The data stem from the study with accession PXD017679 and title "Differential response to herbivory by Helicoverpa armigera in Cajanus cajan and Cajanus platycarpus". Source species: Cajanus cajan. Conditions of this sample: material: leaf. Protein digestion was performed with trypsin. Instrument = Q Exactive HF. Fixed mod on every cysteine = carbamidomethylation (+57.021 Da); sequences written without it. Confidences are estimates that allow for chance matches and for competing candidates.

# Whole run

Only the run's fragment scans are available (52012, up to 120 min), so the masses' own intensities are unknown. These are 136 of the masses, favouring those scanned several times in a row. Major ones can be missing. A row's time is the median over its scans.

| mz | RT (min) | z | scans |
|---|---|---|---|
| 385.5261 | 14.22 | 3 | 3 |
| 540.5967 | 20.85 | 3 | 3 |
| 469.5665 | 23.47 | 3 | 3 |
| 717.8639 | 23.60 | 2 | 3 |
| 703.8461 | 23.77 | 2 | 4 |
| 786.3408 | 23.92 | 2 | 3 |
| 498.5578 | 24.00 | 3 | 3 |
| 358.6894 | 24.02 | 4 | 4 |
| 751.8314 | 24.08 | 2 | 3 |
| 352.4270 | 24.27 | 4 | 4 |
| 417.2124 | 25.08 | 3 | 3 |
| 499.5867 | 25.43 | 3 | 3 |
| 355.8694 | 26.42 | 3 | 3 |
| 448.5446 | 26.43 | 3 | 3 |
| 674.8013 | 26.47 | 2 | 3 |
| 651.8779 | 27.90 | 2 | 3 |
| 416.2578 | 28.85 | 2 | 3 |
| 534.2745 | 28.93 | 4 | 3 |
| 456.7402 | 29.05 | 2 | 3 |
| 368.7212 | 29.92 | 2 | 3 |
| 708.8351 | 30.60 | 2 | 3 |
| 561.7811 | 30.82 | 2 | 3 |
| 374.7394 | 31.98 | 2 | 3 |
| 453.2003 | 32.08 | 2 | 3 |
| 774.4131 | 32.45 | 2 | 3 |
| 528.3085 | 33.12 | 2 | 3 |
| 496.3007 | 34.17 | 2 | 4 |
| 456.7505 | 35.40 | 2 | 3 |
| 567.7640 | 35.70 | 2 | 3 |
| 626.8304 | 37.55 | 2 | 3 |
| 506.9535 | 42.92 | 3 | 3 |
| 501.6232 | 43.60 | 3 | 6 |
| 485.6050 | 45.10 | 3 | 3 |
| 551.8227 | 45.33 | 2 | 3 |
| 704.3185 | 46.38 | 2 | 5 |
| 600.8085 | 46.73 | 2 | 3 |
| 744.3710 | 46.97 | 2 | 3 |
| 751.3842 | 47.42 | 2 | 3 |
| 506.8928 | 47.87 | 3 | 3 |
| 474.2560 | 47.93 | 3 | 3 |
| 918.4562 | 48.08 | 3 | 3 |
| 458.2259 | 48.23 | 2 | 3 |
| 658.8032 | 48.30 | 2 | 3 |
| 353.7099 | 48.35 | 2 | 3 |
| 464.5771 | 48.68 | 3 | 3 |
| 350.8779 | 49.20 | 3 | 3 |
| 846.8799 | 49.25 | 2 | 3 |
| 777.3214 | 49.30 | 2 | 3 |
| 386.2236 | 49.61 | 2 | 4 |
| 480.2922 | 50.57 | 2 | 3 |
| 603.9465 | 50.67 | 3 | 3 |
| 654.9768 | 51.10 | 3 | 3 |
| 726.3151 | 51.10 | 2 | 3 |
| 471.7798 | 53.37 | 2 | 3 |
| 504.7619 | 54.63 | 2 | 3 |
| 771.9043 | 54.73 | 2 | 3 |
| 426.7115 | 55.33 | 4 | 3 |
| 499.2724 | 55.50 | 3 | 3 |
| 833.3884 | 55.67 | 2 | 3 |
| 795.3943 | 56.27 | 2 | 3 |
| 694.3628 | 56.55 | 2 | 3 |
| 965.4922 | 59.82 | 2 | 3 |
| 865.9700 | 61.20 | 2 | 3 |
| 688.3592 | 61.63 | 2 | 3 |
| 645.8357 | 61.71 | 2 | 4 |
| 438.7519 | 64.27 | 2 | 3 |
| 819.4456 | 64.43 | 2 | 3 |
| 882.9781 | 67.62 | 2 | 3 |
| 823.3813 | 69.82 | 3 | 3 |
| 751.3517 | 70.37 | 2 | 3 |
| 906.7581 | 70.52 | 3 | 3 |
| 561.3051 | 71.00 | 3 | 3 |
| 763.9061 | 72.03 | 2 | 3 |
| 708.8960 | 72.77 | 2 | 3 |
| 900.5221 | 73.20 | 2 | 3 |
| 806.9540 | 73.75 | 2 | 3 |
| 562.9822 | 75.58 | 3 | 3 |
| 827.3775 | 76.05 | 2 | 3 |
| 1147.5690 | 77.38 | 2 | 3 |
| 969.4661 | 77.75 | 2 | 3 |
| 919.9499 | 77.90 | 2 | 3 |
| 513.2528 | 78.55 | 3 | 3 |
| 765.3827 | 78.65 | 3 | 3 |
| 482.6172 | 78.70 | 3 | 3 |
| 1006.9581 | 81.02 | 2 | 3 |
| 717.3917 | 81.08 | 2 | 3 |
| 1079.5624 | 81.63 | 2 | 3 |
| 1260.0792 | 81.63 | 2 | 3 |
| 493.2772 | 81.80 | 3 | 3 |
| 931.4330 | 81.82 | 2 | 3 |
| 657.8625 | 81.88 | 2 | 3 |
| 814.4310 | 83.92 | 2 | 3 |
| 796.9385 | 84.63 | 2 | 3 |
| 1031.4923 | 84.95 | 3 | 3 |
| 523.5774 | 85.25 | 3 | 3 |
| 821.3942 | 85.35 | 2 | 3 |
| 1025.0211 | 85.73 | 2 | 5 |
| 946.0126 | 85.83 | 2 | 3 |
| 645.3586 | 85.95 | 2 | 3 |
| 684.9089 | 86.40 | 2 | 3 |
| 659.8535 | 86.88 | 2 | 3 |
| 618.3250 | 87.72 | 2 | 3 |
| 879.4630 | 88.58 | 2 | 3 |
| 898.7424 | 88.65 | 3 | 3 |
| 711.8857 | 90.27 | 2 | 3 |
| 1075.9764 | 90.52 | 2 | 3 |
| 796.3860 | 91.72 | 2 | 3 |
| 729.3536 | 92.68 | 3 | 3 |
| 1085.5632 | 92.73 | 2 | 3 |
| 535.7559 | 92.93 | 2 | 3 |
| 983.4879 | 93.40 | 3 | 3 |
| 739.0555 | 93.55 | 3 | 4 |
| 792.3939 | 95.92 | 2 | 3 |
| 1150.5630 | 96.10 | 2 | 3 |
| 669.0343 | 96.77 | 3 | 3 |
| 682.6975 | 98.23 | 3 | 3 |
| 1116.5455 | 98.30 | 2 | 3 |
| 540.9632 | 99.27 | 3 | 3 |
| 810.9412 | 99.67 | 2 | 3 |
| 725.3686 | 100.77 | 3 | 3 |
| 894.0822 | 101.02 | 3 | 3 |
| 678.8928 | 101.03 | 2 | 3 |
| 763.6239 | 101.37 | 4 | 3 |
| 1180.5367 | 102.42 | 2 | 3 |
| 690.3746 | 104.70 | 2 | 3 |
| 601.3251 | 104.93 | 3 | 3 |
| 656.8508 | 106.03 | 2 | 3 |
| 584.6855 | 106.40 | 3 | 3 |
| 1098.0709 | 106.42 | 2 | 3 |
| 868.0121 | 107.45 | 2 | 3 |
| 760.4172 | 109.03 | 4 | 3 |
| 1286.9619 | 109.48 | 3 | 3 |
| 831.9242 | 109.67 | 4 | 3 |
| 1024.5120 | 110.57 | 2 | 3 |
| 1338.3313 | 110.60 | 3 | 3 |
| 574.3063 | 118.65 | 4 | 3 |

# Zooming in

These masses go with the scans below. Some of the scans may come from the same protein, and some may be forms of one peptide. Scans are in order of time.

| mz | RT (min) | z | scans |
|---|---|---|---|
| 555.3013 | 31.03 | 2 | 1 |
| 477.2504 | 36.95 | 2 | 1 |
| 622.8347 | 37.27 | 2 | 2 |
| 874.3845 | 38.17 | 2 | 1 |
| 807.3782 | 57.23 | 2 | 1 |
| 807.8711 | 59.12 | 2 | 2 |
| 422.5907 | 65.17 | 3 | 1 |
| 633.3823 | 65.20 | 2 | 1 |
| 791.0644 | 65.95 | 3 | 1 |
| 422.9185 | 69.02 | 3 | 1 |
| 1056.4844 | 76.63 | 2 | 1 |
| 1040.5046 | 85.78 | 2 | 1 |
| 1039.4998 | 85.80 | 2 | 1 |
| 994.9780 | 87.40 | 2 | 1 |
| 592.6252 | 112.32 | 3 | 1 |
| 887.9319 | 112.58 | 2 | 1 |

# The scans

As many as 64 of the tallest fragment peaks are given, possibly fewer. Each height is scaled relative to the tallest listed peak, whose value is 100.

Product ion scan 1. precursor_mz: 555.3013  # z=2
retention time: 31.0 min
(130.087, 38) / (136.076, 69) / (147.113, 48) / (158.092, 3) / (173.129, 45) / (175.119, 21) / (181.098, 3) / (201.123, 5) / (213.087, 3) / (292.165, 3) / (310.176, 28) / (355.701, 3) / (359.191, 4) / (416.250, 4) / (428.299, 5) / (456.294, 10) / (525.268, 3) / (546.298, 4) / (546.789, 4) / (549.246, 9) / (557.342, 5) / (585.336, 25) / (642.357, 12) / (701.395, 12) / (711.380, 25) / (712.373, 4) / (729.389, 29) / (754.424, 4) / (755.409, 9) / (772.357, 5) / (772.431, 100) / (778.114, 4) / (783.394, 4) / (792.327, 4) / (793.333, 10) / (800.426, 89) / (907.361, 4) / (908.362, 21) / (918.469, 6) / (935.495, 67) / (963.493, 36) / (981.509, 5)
Best candidate: RVSIEGSAYK, confident
Source protein: Outer membrane lipoprotein blc (KK1_048779, A0A151QLJ7)
Marked peaks: 772.431 [a8]; 800.426 [b8]; 136.076 [immonium Y]; 935.495 [a9]; 147.113 [y1]; 173.129 [int. SI-CO]; 130.087 [y1-NH3]; 963.493 [b9]; 729.389 [b7]; 310.176 [y2]; 585.336 [b5]; 711.380 [b7-H2O]; 701.395 [a7]; 642.357 [b6]; 456.294 [b4]; 201.123 [int. SI]; 428.299 [a4]; 557.342 [a5]; 546.789 [prec-NH3(2+)]; 546.298 [prec-H2O(2+)]; 783.394 [b8-NH3]; 525.268 [y5]; 292.165 [y2-H2O]

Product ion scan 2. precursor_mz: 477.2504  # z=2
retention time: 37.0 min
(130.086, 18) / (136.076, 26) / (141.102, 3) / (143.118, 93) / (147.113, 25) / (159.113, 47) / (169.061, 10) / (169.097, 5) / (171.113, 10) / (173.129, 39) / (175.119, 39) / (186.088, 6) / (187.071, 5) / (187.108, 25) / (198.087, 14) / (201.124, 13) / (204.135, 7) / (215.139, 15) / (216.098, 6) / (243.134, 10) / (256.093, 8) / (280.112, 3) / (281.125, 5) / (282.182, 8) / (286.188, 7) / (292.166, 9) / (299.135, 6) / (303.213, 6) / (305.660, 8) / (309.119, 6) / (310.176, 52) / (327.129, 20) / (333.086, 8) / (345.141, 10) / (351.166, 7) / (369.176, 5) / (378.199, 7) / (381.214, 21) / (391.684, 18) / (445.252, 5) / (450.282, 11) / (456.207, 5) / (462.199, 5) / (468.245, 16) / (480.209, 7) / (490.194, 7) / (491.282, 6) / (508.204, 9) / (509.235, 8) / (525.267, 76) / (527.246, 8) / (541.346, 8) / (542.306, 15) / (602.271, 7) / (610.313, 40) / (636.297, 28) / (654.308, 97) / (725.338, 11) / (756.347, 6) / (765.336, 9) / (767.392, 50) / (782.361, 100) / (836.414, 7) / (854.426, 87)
Against scan 1, the neutral mass is about 156.10 Da lighter. Shared peaks include that scan's y1, y2 and y5.
Best candidate: VSIEGSAYK, confident
Source protein: Outer membrane lipoprotein blc (KK1_048779, A0A151QLJ7)
Marked peaks: 654.308 [y6]; 854.426 [y8]; 525.267 [y5]; 310.176 [y2]; 767.392 [y7]; 159.113 [a2]; 173.129 [int. SI-CO]; 636.297 [y6-H2O]; 136.076 [immonium Y]; 187.108 [b2]; 147.113 [y1]; 381.214 [y3]; 130.086 [y1-NH3]; 468.245 [y4]; 215.139 [int. IE-CO]; 198.087 [int. GSA-H2O]; 201.124 [int. SI]; 345.141 [int. EGSA]; 169.061 [int. EG-H2O]; 243.134 [int. IE]; 292.166 [y2-H2O]; 282.182 [b3-H2O]; 836.414 [y8-H2O]; 216.098 [int. GSA]; 187.071 [int. EG]; 169.097 [b2-H2O]

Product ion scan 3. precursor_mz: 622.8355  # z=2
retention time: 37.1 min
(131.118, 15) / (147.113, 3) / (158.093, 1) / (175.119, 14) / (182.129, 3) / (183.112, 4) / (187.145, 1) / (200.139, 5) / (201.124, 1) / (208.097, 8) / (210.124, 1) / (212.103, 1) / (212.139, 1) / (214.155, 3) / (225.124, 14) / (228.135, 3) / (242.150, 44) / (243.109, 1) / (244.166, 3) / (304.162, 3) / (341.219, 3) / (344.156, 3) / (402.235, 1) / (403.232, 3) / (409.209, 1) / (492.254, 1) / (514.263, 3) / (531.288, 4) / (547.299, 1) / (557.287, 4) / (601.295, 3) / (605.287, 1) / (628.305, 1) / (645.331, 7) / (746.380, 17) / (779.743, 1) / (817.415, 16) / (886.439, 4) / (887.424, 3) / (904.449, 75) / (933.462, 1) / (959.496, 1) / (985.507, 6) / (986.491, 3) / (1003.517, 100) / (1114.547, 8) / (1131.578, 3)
Best candidate: IQVSATNQVER, confident
Source protein: inositol-phosphate phosphatase (KK1_031050, A0A151RXN9)
Marked peaks: 1003.517 [y9]; 904.449 [y8]; 242.150 [b2]; 746.380 [y6]; 817.415 [y7]; 225.124 [b2-NH3]; 175.119 [y1]; 1114.547 [y10-NH3]; 645.331 [y5]; 985.507 [y9-H2O]; 200.139 [int. QV-CO]; 531.288 [y4]; 557.287 [y10-H2O(2+)]; 886.439 [y8-H2O]; 214.155 [a2]; 986.491 [y9-NH3]; 341.219 [b3]; 304.162 [y2]; 1131.578 [y10]; 228.135 [int. QV]; 514.263 [y4-NH3]; 403.232 [y3]; 887.424 [y8-NH3]; 344.156 [int. TNQ]; 158.093 [y1-NH3]; 243.109 [int. NQ]; 628.305 [y5-NH3]; 409.209 [y7(2+)]

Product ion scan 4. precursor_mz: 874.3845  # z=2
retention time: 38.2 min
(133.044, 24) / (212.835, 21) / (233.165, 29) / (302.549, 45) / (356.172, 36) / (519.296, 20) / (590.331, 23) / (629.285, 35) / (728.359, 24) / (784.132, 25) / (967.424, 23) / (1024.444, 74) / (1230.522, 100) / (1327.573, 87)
Best candidate: unassigned

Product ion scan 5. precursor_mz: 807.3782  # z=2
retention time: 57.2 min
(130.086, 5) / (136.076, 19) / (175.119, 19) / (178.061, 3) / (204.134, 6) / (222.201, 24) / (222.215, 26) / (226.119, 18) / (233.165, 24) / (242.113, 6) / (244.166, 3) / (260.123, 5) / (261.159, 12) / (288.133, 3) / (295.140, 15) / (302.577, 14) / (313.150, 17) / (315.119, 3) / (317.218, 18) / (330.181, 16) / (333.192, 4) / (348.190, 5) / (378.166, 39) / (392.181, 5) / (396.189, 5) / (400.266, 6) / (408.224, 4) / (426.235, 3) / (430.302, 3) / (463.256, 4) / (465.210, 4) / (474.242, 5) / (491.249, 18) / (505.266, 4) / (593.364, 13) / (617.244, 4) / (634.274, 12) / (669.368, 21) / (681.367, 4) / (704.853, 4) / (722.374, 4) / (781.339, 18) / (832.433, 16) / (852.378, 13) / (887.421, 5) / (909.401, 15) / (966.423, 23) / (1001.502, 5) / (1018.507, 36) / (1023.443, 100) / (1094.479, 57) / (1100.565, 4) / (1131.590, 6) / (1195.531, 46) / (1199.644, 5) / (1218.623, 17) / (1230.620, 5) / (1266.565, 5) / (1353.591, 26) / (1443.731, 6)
Best candidate: LFSATAGGGAFCNGQR, confident
Source protein: inositol-phosphate phosphatase (KK1_031050, A0A151RXN9)
Marked peaks: 1023.443 [y10]; 1094.479 [y11]; 1195.531 [y12]; 1353.591 [y14]; 233.165 [a2]; 966.423 [y9]; 175.119 [y1]; 781.339 [y6]; 330.181 [b3-H2O]; 909.401 [y8]; 852.378 [y7]; 261.159 [b2]; 634.274 [y5]; 242.113 [int. SAT-H2O]; 1266.565 [y13]; 348.190 [b3]; 260.123 [int. SAT]; 474.242 [y4]; 617.244 [y5-NH3]

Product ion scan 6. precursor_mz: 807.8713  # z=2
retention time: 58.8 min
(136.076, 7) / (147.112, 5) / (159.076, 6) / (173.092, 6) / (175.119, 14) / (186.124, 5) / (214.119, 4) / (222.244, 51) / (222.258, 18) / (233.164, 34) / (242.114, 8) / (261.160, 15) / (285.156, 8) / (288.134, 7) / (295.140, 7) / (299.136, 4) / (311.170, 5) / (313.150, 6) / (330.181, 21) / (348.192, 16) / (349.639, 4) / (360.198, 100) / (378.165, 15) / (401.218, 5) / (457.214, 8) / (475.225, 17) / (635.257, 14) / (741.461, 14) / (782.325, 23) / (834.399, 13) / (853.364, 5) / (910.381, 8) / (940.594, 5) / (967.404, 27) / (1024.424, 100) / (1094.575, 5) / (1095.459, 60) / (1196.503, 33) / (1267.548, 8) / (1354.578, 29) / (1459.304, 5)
Relative to scan 5, this peptide measures about 0.99 Da heavier. The peaks in common include scan 5's b2, b3 and y1. Shifted by that mass: that scan's y4 to 475.225, y5 to 635.257, y6 to 782.325, y7 to 853.364, y8 to 910.381.
Best candidate: LFSATAGGGAFCN(deam)GQR, confident
Source protein: inositol-phosphate phosphatase (KK1_031050, A0A151RXN9)
Marked peaks: 1024.424 [y10]; 360.198 [y3]; 1095.459 [y11]; 233.164 [a2]; 1196.503 [y12]; 1354.578 [y14]; 967.404 [y9]; 782.325 [y6]; 330.181 [b3-H2O]; 475.225 [y4]; 348.192 [b3]; 261.160 [b2]; 175.119 [y1]; 635.257 [y5]; 910.381 [y8]; 457.214 [y4-H2O]; 1267.548 [y13]; 159.076 [int. SA]; 173.092 [int. AT]; 853.364 [y7]; 401.218 [b4-H2O]

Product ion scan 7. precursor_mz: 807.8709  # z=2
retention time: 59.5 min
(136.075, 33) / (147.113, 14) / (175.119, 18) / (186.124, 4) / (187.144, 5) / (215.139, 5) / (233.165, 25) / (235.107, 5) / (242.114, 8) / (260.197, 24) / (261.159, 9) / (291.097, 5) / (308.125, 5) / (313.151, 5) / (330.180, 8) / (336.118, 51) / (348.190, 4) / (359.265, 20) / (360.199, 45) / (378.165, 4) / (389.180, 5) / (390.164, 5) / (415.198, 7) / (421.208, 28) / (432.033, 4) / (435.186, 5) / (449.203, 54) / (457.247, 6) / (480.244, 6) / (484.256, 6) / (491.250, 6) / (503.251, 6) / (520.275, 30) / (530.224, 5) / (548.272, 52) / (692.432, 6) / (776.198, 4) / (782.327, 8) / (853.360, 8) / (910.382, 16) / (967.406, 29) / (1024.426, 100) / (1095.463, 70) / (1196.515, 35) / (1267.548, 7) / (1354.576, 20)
The same precursor as scan 6. The peaks in common include that scan's y7, y8, y9, y10, y11, y12, y13 and y14.
Best candidate: LFSATAGGGAFCN(deam)GQR, confident
Source protein: inositol-phosphate phosphatase (KK1_031050, A0A151RXN9)
Marked peaks: 1024.426 [y10]; 1095.463 [y11]; 360.199 [y3]; 1196.515 [y12]; 520.275 [b5]; 967.406 [y9]; 233.165 [a2]; 1354.576 [y14]; 175.119 [y1]; 910.382 [y8]; 261.159 [b2]; 853.360 [y7]; 782.327 [y6]; 330.180 [b3-H2O]; 1267.548 [y13]; 235.107 [int. FS]; 348.190 [b3]

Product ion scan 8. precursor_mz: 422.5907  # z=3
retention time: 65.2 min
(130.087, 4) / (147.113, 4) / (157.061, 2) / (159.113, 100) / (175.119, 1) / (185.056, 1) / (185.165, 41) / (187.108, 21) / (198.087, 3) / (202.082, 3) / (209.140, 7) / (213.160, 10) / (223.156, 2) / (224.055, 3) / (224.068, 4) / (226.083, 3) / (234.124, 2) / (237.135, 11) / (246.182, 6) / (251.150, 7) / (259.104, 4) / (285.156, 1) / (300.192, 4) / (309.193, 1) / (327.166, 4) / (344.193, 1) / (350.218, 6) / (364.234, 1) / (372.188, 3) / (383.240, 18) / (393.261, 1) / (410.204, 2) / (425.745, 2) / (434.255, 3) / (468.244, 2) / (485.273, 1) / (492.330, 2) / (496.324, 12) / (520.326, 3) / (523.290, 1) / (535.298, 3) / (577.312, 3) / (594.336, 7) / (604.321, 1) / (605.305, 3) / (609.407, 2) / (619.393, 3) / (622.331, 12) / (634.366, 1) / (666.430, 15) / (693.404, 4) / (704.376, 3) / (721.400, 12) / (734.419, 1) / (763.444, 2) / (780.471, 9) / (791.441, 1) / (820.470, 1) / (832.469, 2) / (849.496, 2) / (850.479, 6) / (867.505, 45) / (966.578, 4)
Best candidate: SVLVSNGLLHVK, confident
Source protein: inositol-phosphate phosphatase (KK1_031050, A0A151RXN9)
Marked peaks: 159.113 [a2]; 867.505 [y8]; 185.165 [int. VL-CO]; 187.108 [b2]; 383.240 [y3]; 666.430 [y6]; 496.324 [y4]; 237.135 [int. HV]; 213.160 [int. VL]; 780.471 [y7]; 209.140 [int. HV-CO]; 251.150 [int. LH]; 850.479 [y8-NH3]; 246.182 [y2]; 350.218 [int. LHV]; 259.104 [int. SNG]; 147.113 [y1]; 966.578 [y9]; 130.087 [y1-NH3]; 300.192 [b3]; 202.082 [int. SN]; 372.188 [int. SNGL]; 434.255 [y8(2+)]; 609.407 [y5]; 223.156 [int. LH-CO]; 763.444 [y7-NH3]; 425.745 [y8-NH3(2+)]; 849.496 [y8-H2O]; 364.234 [int. LLH]; 285.156 [int. NGL]

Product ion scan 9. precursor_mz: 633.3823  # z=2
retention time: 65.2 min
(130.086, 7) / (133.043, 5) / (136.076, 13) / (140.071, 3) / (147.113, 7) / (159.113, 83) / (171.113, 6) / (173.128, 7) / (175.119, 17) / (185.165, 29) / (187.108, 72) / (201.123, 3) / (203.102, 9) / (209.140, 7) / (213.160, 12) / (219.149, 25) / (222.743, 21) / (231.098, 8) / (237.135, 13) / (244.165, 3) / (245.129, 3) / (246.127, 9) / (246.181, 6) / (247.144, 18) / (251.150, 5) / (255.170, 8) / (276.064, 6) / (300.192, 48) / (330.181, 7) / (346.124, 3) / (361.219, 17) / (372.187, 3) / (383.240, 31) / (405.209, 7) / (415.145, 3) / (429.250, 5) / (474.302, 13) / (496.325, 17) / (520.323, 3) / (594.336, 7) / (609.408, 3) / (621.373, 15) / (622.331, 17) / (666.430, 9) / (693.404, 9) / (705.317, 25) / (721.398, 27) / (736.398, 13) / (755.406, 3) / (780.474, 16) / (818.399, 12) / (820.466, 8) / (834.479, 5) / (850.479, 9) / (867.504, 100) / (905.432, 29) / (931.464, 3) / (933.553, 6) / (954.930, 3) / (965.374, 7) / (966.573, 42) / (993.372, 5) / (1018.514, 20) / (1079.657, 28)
The same neutral mass as scan 8, at another charge and at about the same time. Recurring here: scan 8's y2, y3, y4, y5, y6, y7, y8 and y9.
Best candidate: SVLVSNGLLHVK, confident
Source protein: inositol-phosphate phosphatase (KK1_031050, A0A151RXN9)
Marked peaks: 867.504 [y8]; 159.113 [a2]; 187.108 [b2]; 300.192 [b3]; 966.573 [y9]; 383.240 [y3]; 185.165 [int. VL-CO]; 1079.657 [y10]; 496.325 [y4]; 780.474 [y7]; 237.135 [int. HV]; 213.160 [int. VL]; 666.430 [y6]; 850.479 [y8-NH3]; 147.113 [y1]; 209.140 [int. HV-CO]; 130.086 [y1-NH3]; 246.181 [y2]; 171.113 [int. GL]; 251.150 [int. LH]; 372.187 [int. SNGL]; 609.408 [y5]

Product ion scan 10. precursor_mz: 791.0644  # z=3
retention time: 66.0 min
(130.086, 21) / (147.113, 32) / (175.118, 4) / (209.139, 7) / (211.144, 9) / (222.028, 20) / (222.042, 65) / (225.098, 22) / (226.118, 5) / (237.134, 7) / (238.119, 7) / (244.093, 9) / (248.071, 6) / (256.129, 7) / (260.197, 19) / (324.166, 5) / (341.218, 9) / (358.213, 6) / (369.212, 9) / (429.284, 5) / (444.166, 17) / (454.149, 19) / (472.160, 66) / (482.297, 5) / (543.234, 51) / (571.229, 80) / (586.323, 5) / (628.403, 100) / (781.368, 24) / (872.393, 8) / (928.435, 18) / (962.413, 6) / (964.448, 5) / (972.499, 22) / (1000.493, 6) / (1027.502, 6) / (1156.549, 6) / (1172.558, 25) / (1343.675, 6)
Best candidate: no confident match

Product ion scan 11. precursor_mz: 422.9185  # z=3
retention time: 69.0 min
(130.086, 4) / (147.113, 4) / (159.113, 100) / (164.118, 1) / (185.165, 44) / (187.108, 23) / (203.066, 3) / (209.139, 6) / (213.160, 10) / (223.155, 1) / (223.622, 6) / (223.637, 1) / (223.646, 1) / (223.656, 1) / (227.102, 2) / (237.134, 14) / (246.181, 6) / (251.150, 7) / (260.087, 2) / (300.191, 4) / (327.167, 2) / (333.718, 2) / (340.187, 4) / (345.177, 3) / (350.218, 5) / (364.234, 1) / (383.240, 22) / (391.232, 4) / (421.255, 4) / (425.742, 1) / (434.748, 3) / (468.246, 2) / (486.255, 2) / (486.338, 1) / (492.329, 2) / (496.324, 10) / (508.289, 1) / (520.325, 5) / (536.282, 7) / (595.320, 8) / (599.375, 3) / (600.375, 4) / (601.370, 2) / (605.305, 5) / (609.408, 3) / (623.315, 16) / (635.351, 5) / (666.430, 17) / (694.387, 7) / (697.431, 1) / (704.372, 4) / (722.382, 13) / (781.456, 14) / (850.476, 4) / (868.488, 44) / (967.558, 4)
Relative to scan 8, this peptide measures about 0.98 Da heavier. Recurring here: scan 8's b2, b3, y1, y2, y3, y4, y5 and y6. Shifted by that mass, divided by the ion's charge: that scan's y7 to 781.456, y8 to 868.488, y8(2+) to 434.748, y9 to 967.558.
Best candidate: SVLVSN(deam)GLLHVK, confident
Source protein: inositol-phosphate phosphatase (KK1_031050, A0A151RXN9)
Marked peaks: 159.113 [a2]; 868.488 [y8]; 185.165 [int. VL-CO]; 187.108 [b2]; 383.240 [y3]; 666.430 [y6]; 781.456 [y7]; 237.134 [int. HV]; 213.160 [int. VL]; 496.324 [y4]; 251.150 [int. LH]; 209.139 [int. HV-CO]; 246.181 [y2]; 350.218 [int. LHV]; 147.113 [y1]; 300.191 [b3]; 967.558 [y9]; 421.255 [int. GLLH]; 391.232 [y7(2+)]; 130.086 [y1-NH3]; 850.476 [y8-H2O]; 434.748 [y8(2+)]; 609.408 [y5]; 203.066 [int. SN(deam)]; 333.718 [y6(2+)]; 260.087 [int. SN(deam)G]; 425.742 [y8-H2O(2+)]; 364.234 [int. LLH]; 223.155 [int. LH-CO]

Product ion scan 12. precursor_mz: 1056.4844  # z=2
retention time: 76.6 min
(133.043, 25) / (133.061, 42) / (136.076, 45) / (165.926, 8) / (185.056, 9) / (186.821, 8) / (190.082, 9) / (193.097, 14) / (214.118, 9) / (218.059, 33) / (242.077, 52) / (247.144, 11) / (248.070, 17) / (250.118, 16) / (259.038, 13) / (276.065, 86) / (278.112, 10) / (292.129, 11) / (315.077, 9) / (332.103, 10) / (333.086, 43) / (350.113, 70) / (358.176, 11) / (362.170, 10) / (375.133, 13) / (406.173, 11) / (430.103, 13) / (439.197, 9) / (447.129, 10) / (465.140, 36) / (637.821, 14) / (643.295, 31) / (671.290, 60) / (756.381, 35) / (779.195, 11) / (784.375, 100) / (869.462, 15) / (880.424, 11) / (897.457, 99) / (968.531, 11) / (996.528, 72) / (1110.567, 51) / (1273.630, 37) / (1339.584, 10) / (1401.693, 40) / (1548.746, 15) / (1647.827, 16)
Best candidate: GYQQGHLIVNYQFVDCGN, confident
Source protein: chitinase (KK1_011068, A0A151TXM3)
Marked peaks: 784.375 [b7]; 897.457 [b8]; 276.065 [int. DC]; 996.528 [b9]; 350.113 [y3]; 671.290 [b6]; 1110.567 [b10]; 136.076 [immonium Y]; 333.086 [y3-NH3]; 133.061 [y1]; 1401.693 [b12]; 1273.630 [b11]; 465.140 [y4]; 756.381 [a7]; 218.059 [int. CG]; 643.295 [a6]; 133.043 [immonium C(cam)]; 248.070 [int. DC-CO]; 250.118 [int. NY-CO]; 1647.827 [b14]; 869.462 [a8]; 1548.746 [b13]; 193.097 [a2]; 375.133 [int. VDC]; 292.129 [int. YQ]; 406.173 [int. NYQ]; 880.424 [b8-NH3]; 968.531 [a9]; 247.144 [int. FV]; 447.129 [y4-H2O]; 332.103 [y3-H2O]; 362.170 [int. FVD]; 278.112 [int. NY]; 214.118 [int. VN]; 439.197 [int. YQF]; 190.082 [y2]

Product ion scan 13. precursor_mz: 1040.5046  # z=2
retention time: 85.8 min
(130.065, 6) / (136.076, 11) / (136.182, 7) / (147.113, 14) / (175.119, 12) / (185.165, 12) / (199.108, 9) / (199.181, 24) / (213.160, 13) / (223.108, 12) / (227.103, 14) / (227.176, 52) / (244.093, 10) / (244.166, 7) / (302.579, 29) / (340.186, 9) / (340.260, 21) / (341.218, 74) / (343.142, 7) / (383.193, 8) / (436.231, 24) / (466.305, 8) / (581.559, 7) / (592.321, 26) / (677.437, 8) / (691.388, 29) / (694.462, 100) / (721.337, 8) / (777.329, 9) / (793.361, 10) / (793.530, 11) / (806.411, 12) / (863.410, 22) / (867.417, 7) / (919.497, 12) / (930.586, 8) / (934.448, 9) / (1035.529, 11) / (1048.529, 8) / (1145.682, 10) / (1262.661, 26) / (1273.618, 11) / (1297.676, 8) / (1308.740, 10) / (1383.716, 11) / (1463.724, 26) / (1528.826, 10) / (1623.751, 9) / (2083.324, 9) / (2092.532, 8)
Best candidate: IVDQCSN(deam)GGLDLDVGVFNR via the M+1 peak, tentative / IVDQCSNGGLDLDVGVFNR via the M+2 peak, doubtful
The extra dalton could be deamidation or an isotope peak.
Source protein: chitinase (KK1_011068, A0A151TXM3)
Marked peaks (best match): 691.388 [y6]; 592.321 [y5]; 1463.724 [y14]; 436.231 [y3]; 213.160 [b2]; 175.119 [y1]; 919.497 [y8]; 185.165 [a2]; 806.411 [y7]; 1623.751 [y15]

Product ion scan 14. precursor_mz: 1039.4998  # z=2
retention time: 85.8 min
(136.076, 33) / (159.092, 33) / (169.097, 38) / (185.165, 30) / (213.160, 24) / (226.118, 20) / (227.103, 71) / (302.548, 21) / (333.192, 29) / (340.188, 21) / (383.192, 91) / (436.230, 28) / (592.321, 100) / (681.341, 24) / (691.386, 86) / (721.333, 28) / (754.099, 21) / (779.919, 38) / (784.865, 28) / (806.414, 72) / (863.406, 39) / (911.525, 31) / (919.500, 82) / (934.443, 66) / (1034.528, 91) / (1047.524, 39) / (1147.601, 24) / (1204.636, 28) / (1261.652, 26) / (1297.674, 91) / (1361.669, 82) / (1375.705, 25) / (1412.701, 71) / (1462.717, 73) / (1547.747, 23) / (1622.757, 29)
Best candidate: IVDQCSNGGLDLDVGVFNR, confident
Source protein: chitinase (KK1_011068, A0A151TXM3)
Marked peaks: 592.321 [y5]; 1034.528 [y9]; 691.386 [y6]; 919.500 [y8]; 1462.717 [y14]; 806.414 [y7]; 185.165 [a2]; 1622.757 [y15]; 436.230 [y3]; 1204.636 [y11]; 1261.652 [y12]; 1375.705 [y13]; 213.160 [b2]; 1147.601 [y10]

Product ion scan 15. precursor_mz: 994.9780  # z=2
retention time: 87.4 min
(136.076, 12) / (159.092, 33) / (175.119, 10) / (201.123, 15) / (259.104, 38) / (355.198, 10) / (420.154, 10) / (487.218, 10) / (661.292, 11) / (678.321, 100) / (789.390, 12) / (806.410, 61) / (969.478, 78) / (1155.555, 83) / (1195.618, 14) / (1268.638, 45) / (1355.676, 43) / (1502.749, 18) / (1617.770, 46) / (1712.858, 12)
Best candidate: SNGIDFSLWYKPENYR, confident
Source protein: inositol-phosphate phosphatase (KK1_031050, A0A151RXN9)
Marked peaks: 678.321 [y5]; 1155.555 [y8]; 969.478 [y7]; 806.410 [y6]; 1617.770 [y12]; 1268.638 [y9]; 1355.676 [y10]; 259.104 [b3]; 159.092 [immonium W]; 1502.749 [y11]; 201.123 [int. SL]; 136.076 [immonium Y]; 789.390 [y6-NH3]; 1712.858 [y13-H2O]; 661.292 [y5-NH3]; 175.119 [y1]; 487.218 [b5]; 355.198 [int. KPE]

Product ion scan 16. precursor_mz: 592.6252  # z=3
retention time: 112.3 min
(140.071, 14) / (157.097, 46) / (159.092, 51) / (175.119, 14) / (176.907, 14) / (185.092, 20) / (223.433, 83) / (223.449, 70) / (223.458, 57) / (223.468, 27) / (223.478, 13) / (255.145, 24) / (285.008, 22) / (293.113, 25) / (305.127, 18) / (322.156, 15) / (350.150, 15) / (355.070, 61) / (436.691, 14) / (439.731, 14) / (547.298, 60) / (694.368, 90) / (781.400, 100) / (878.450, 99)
Best candidate: WYEIASFPSFFQPR via the M+1 peak, fairly confident
Source protein: Outer membrane lipoprotein blc (KK1_048779, A0A151QLJ7)
Marked peaks: 781.400 [y6]; 878.450 [y7]; 694.368 [y5]; 547.298 [y4]; 159.092 [immonium W]; 157.097 [int. PS-CO]; 293.113 [int. YE]; 255.145 [y2-NH3]; 185.092 [int. PS]; 322.156 [a2]; 350.150 [b2]; 439.731 [y7(2+)]; 175.119 [y1]

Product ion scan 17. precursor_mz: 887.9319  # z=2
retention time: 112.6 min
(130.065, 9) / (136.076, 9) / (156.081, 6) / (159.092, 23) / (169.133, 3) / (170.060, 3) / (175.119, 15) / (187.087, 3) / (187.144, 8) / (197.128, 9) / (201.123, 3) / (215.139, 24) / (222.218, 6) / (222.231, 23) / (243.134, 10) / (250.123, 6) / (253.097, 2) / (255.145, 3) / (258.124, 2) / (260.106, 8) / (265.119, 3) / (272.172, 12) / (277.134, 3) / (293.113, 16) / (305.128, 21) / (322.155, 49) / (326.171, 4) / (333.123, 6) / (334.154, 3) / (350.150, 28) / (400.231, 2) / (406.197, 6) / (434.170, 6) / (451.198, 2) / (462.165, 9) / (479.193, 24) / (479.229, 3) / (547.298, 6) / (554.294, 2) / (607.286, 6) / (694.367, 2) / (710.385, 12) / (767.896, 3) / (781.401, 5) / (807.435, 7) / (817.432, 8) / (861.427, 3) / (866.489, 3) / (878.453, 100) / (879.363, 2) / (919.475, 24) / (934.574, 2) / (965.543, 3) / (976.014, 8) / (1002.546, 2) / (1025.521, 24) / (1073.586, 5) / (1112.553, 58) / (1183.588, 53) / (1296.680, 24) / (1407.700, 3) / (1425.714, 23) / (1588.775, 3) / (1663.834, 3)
Best candidate: WYEIASFPSFFQPR, confident
Source protein: Outer membrane lipoprotein blc (KK1_048779, A0A151QLJ7)
Marked peaks: 878.453 [y7]; 1112.553 [y9]; 1183.588 [y10]; 322.155 [a2]; 350.150 [b2]; 1025.521 [y8]; 479.193 [b3]; 1296.680 [y11]; 215.139 [int. EI-CO]; 1425.714 [y12]; 159.092 [immonium W]; 293.113 [int. YE]; 175.119 [y1]; 272.172 [y2]; 243.134 [int. EI]; 136.076 [immonium Y]; 406.197 [int. YEI]; 547.298 [y4]; 607.286 [int. PSFFQ]; 781.401 [y6]; 265.119 [int. YE-CO]; 255.145 [y2-NH3]; 1588.775 [y13]; 479.229 [int. FPSF]; 861.427 [y7-NH3]; 1407.700 [y12-H2O]; 400.231 [y3]; 451.198 [a3]; 694.367 [y5]

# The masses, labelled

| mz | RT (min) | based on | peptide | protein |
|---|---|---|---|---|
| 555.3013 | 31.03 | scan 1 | RVSIEGSAYK | Outer membrane lipoprotein blc (A0A151QLJ7) |
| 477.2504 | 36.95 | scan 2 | VSIEGSAYK | Outer membrane lipoprotein blc (A0A151QLJ7) |
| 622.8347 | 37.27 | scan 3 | IQVSATNQVER | inositol-phosphate phosphatase (A0A151RXN9) |
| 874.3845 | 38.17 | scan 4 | not assigned | - |
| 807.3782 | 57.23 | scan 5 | LFSATAGGGAFCNGQR | inositol-phosphate phosphatase (A0A151RXN9) |
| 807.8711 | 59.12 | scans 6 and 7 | LFSATAGGGAFCN(deam)GQR | inositol-phosphate phosphatase (A0A151RXN9) |
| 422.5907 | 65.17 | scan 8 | SVLVSNGLLHVK | inositol-phosphate phosphatase (A0A151RXN9) |
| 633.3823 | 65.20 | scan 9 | SVLVSNGLLHVK | inositol-phosphate phosphatase (A0A151RXN9) |
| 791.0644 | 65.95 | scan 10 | not assigned | - |
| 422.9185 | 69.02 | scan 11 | SVLVSN(deam)GLLHVK | inositol-phosphate phosphatase (A0A151RXN9) |
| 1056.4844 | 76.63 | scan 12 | GYQQGHLIVNYQFVDCGN | chitinase (A0A151TXM3) |
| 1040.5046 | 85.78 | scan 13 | IVDQCSN(deam)GGLDLDVGVFNR via the M+1 peak (uncertain) | chitinase (A0A151TXM3) |
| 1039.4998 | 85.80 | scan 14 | IVDQCSNGGLDLDVGVFNR | chitinase (A0A151TXM3) |
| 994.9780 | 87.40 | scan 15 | SNGIDFSLWYKPENYR | inositol-phosphate phosphatase (A0A151RXN9) |
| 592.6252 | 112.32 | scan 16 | WYEIASFPSFFQPR via the M+1 peak | Outer membrane lipoprotein blc (A0A151QLJ7) |
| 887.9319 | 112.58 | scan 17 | WYEIASFPSFFQPR | Outer membrane lipoprotein blc (A0A151QLJ7) |

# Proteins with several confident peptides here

- Scans 1, 2, 16 and 17: 3 peptides of Outer membrane lipoprotein blc (KK1_048779, A0A151QLJ7). These scans cover residues 21-34 and 63-72 of its 185 residues.
- Scans 3, 5, 6, 7, 8, 9, 11 and 15: 4 peptides of inositol-phosphate phosphatase (KK1_031050, A0A151RXN9). These scans cover residues 84-110, 201-212 and 226-241 of its 244 residues.
- Scans 12, 13 and 14: 2 peptides of chitinase (KK1_011068, A0A151TXM3). These scans cover residues 146-164 and 171-188 of its 203 residues.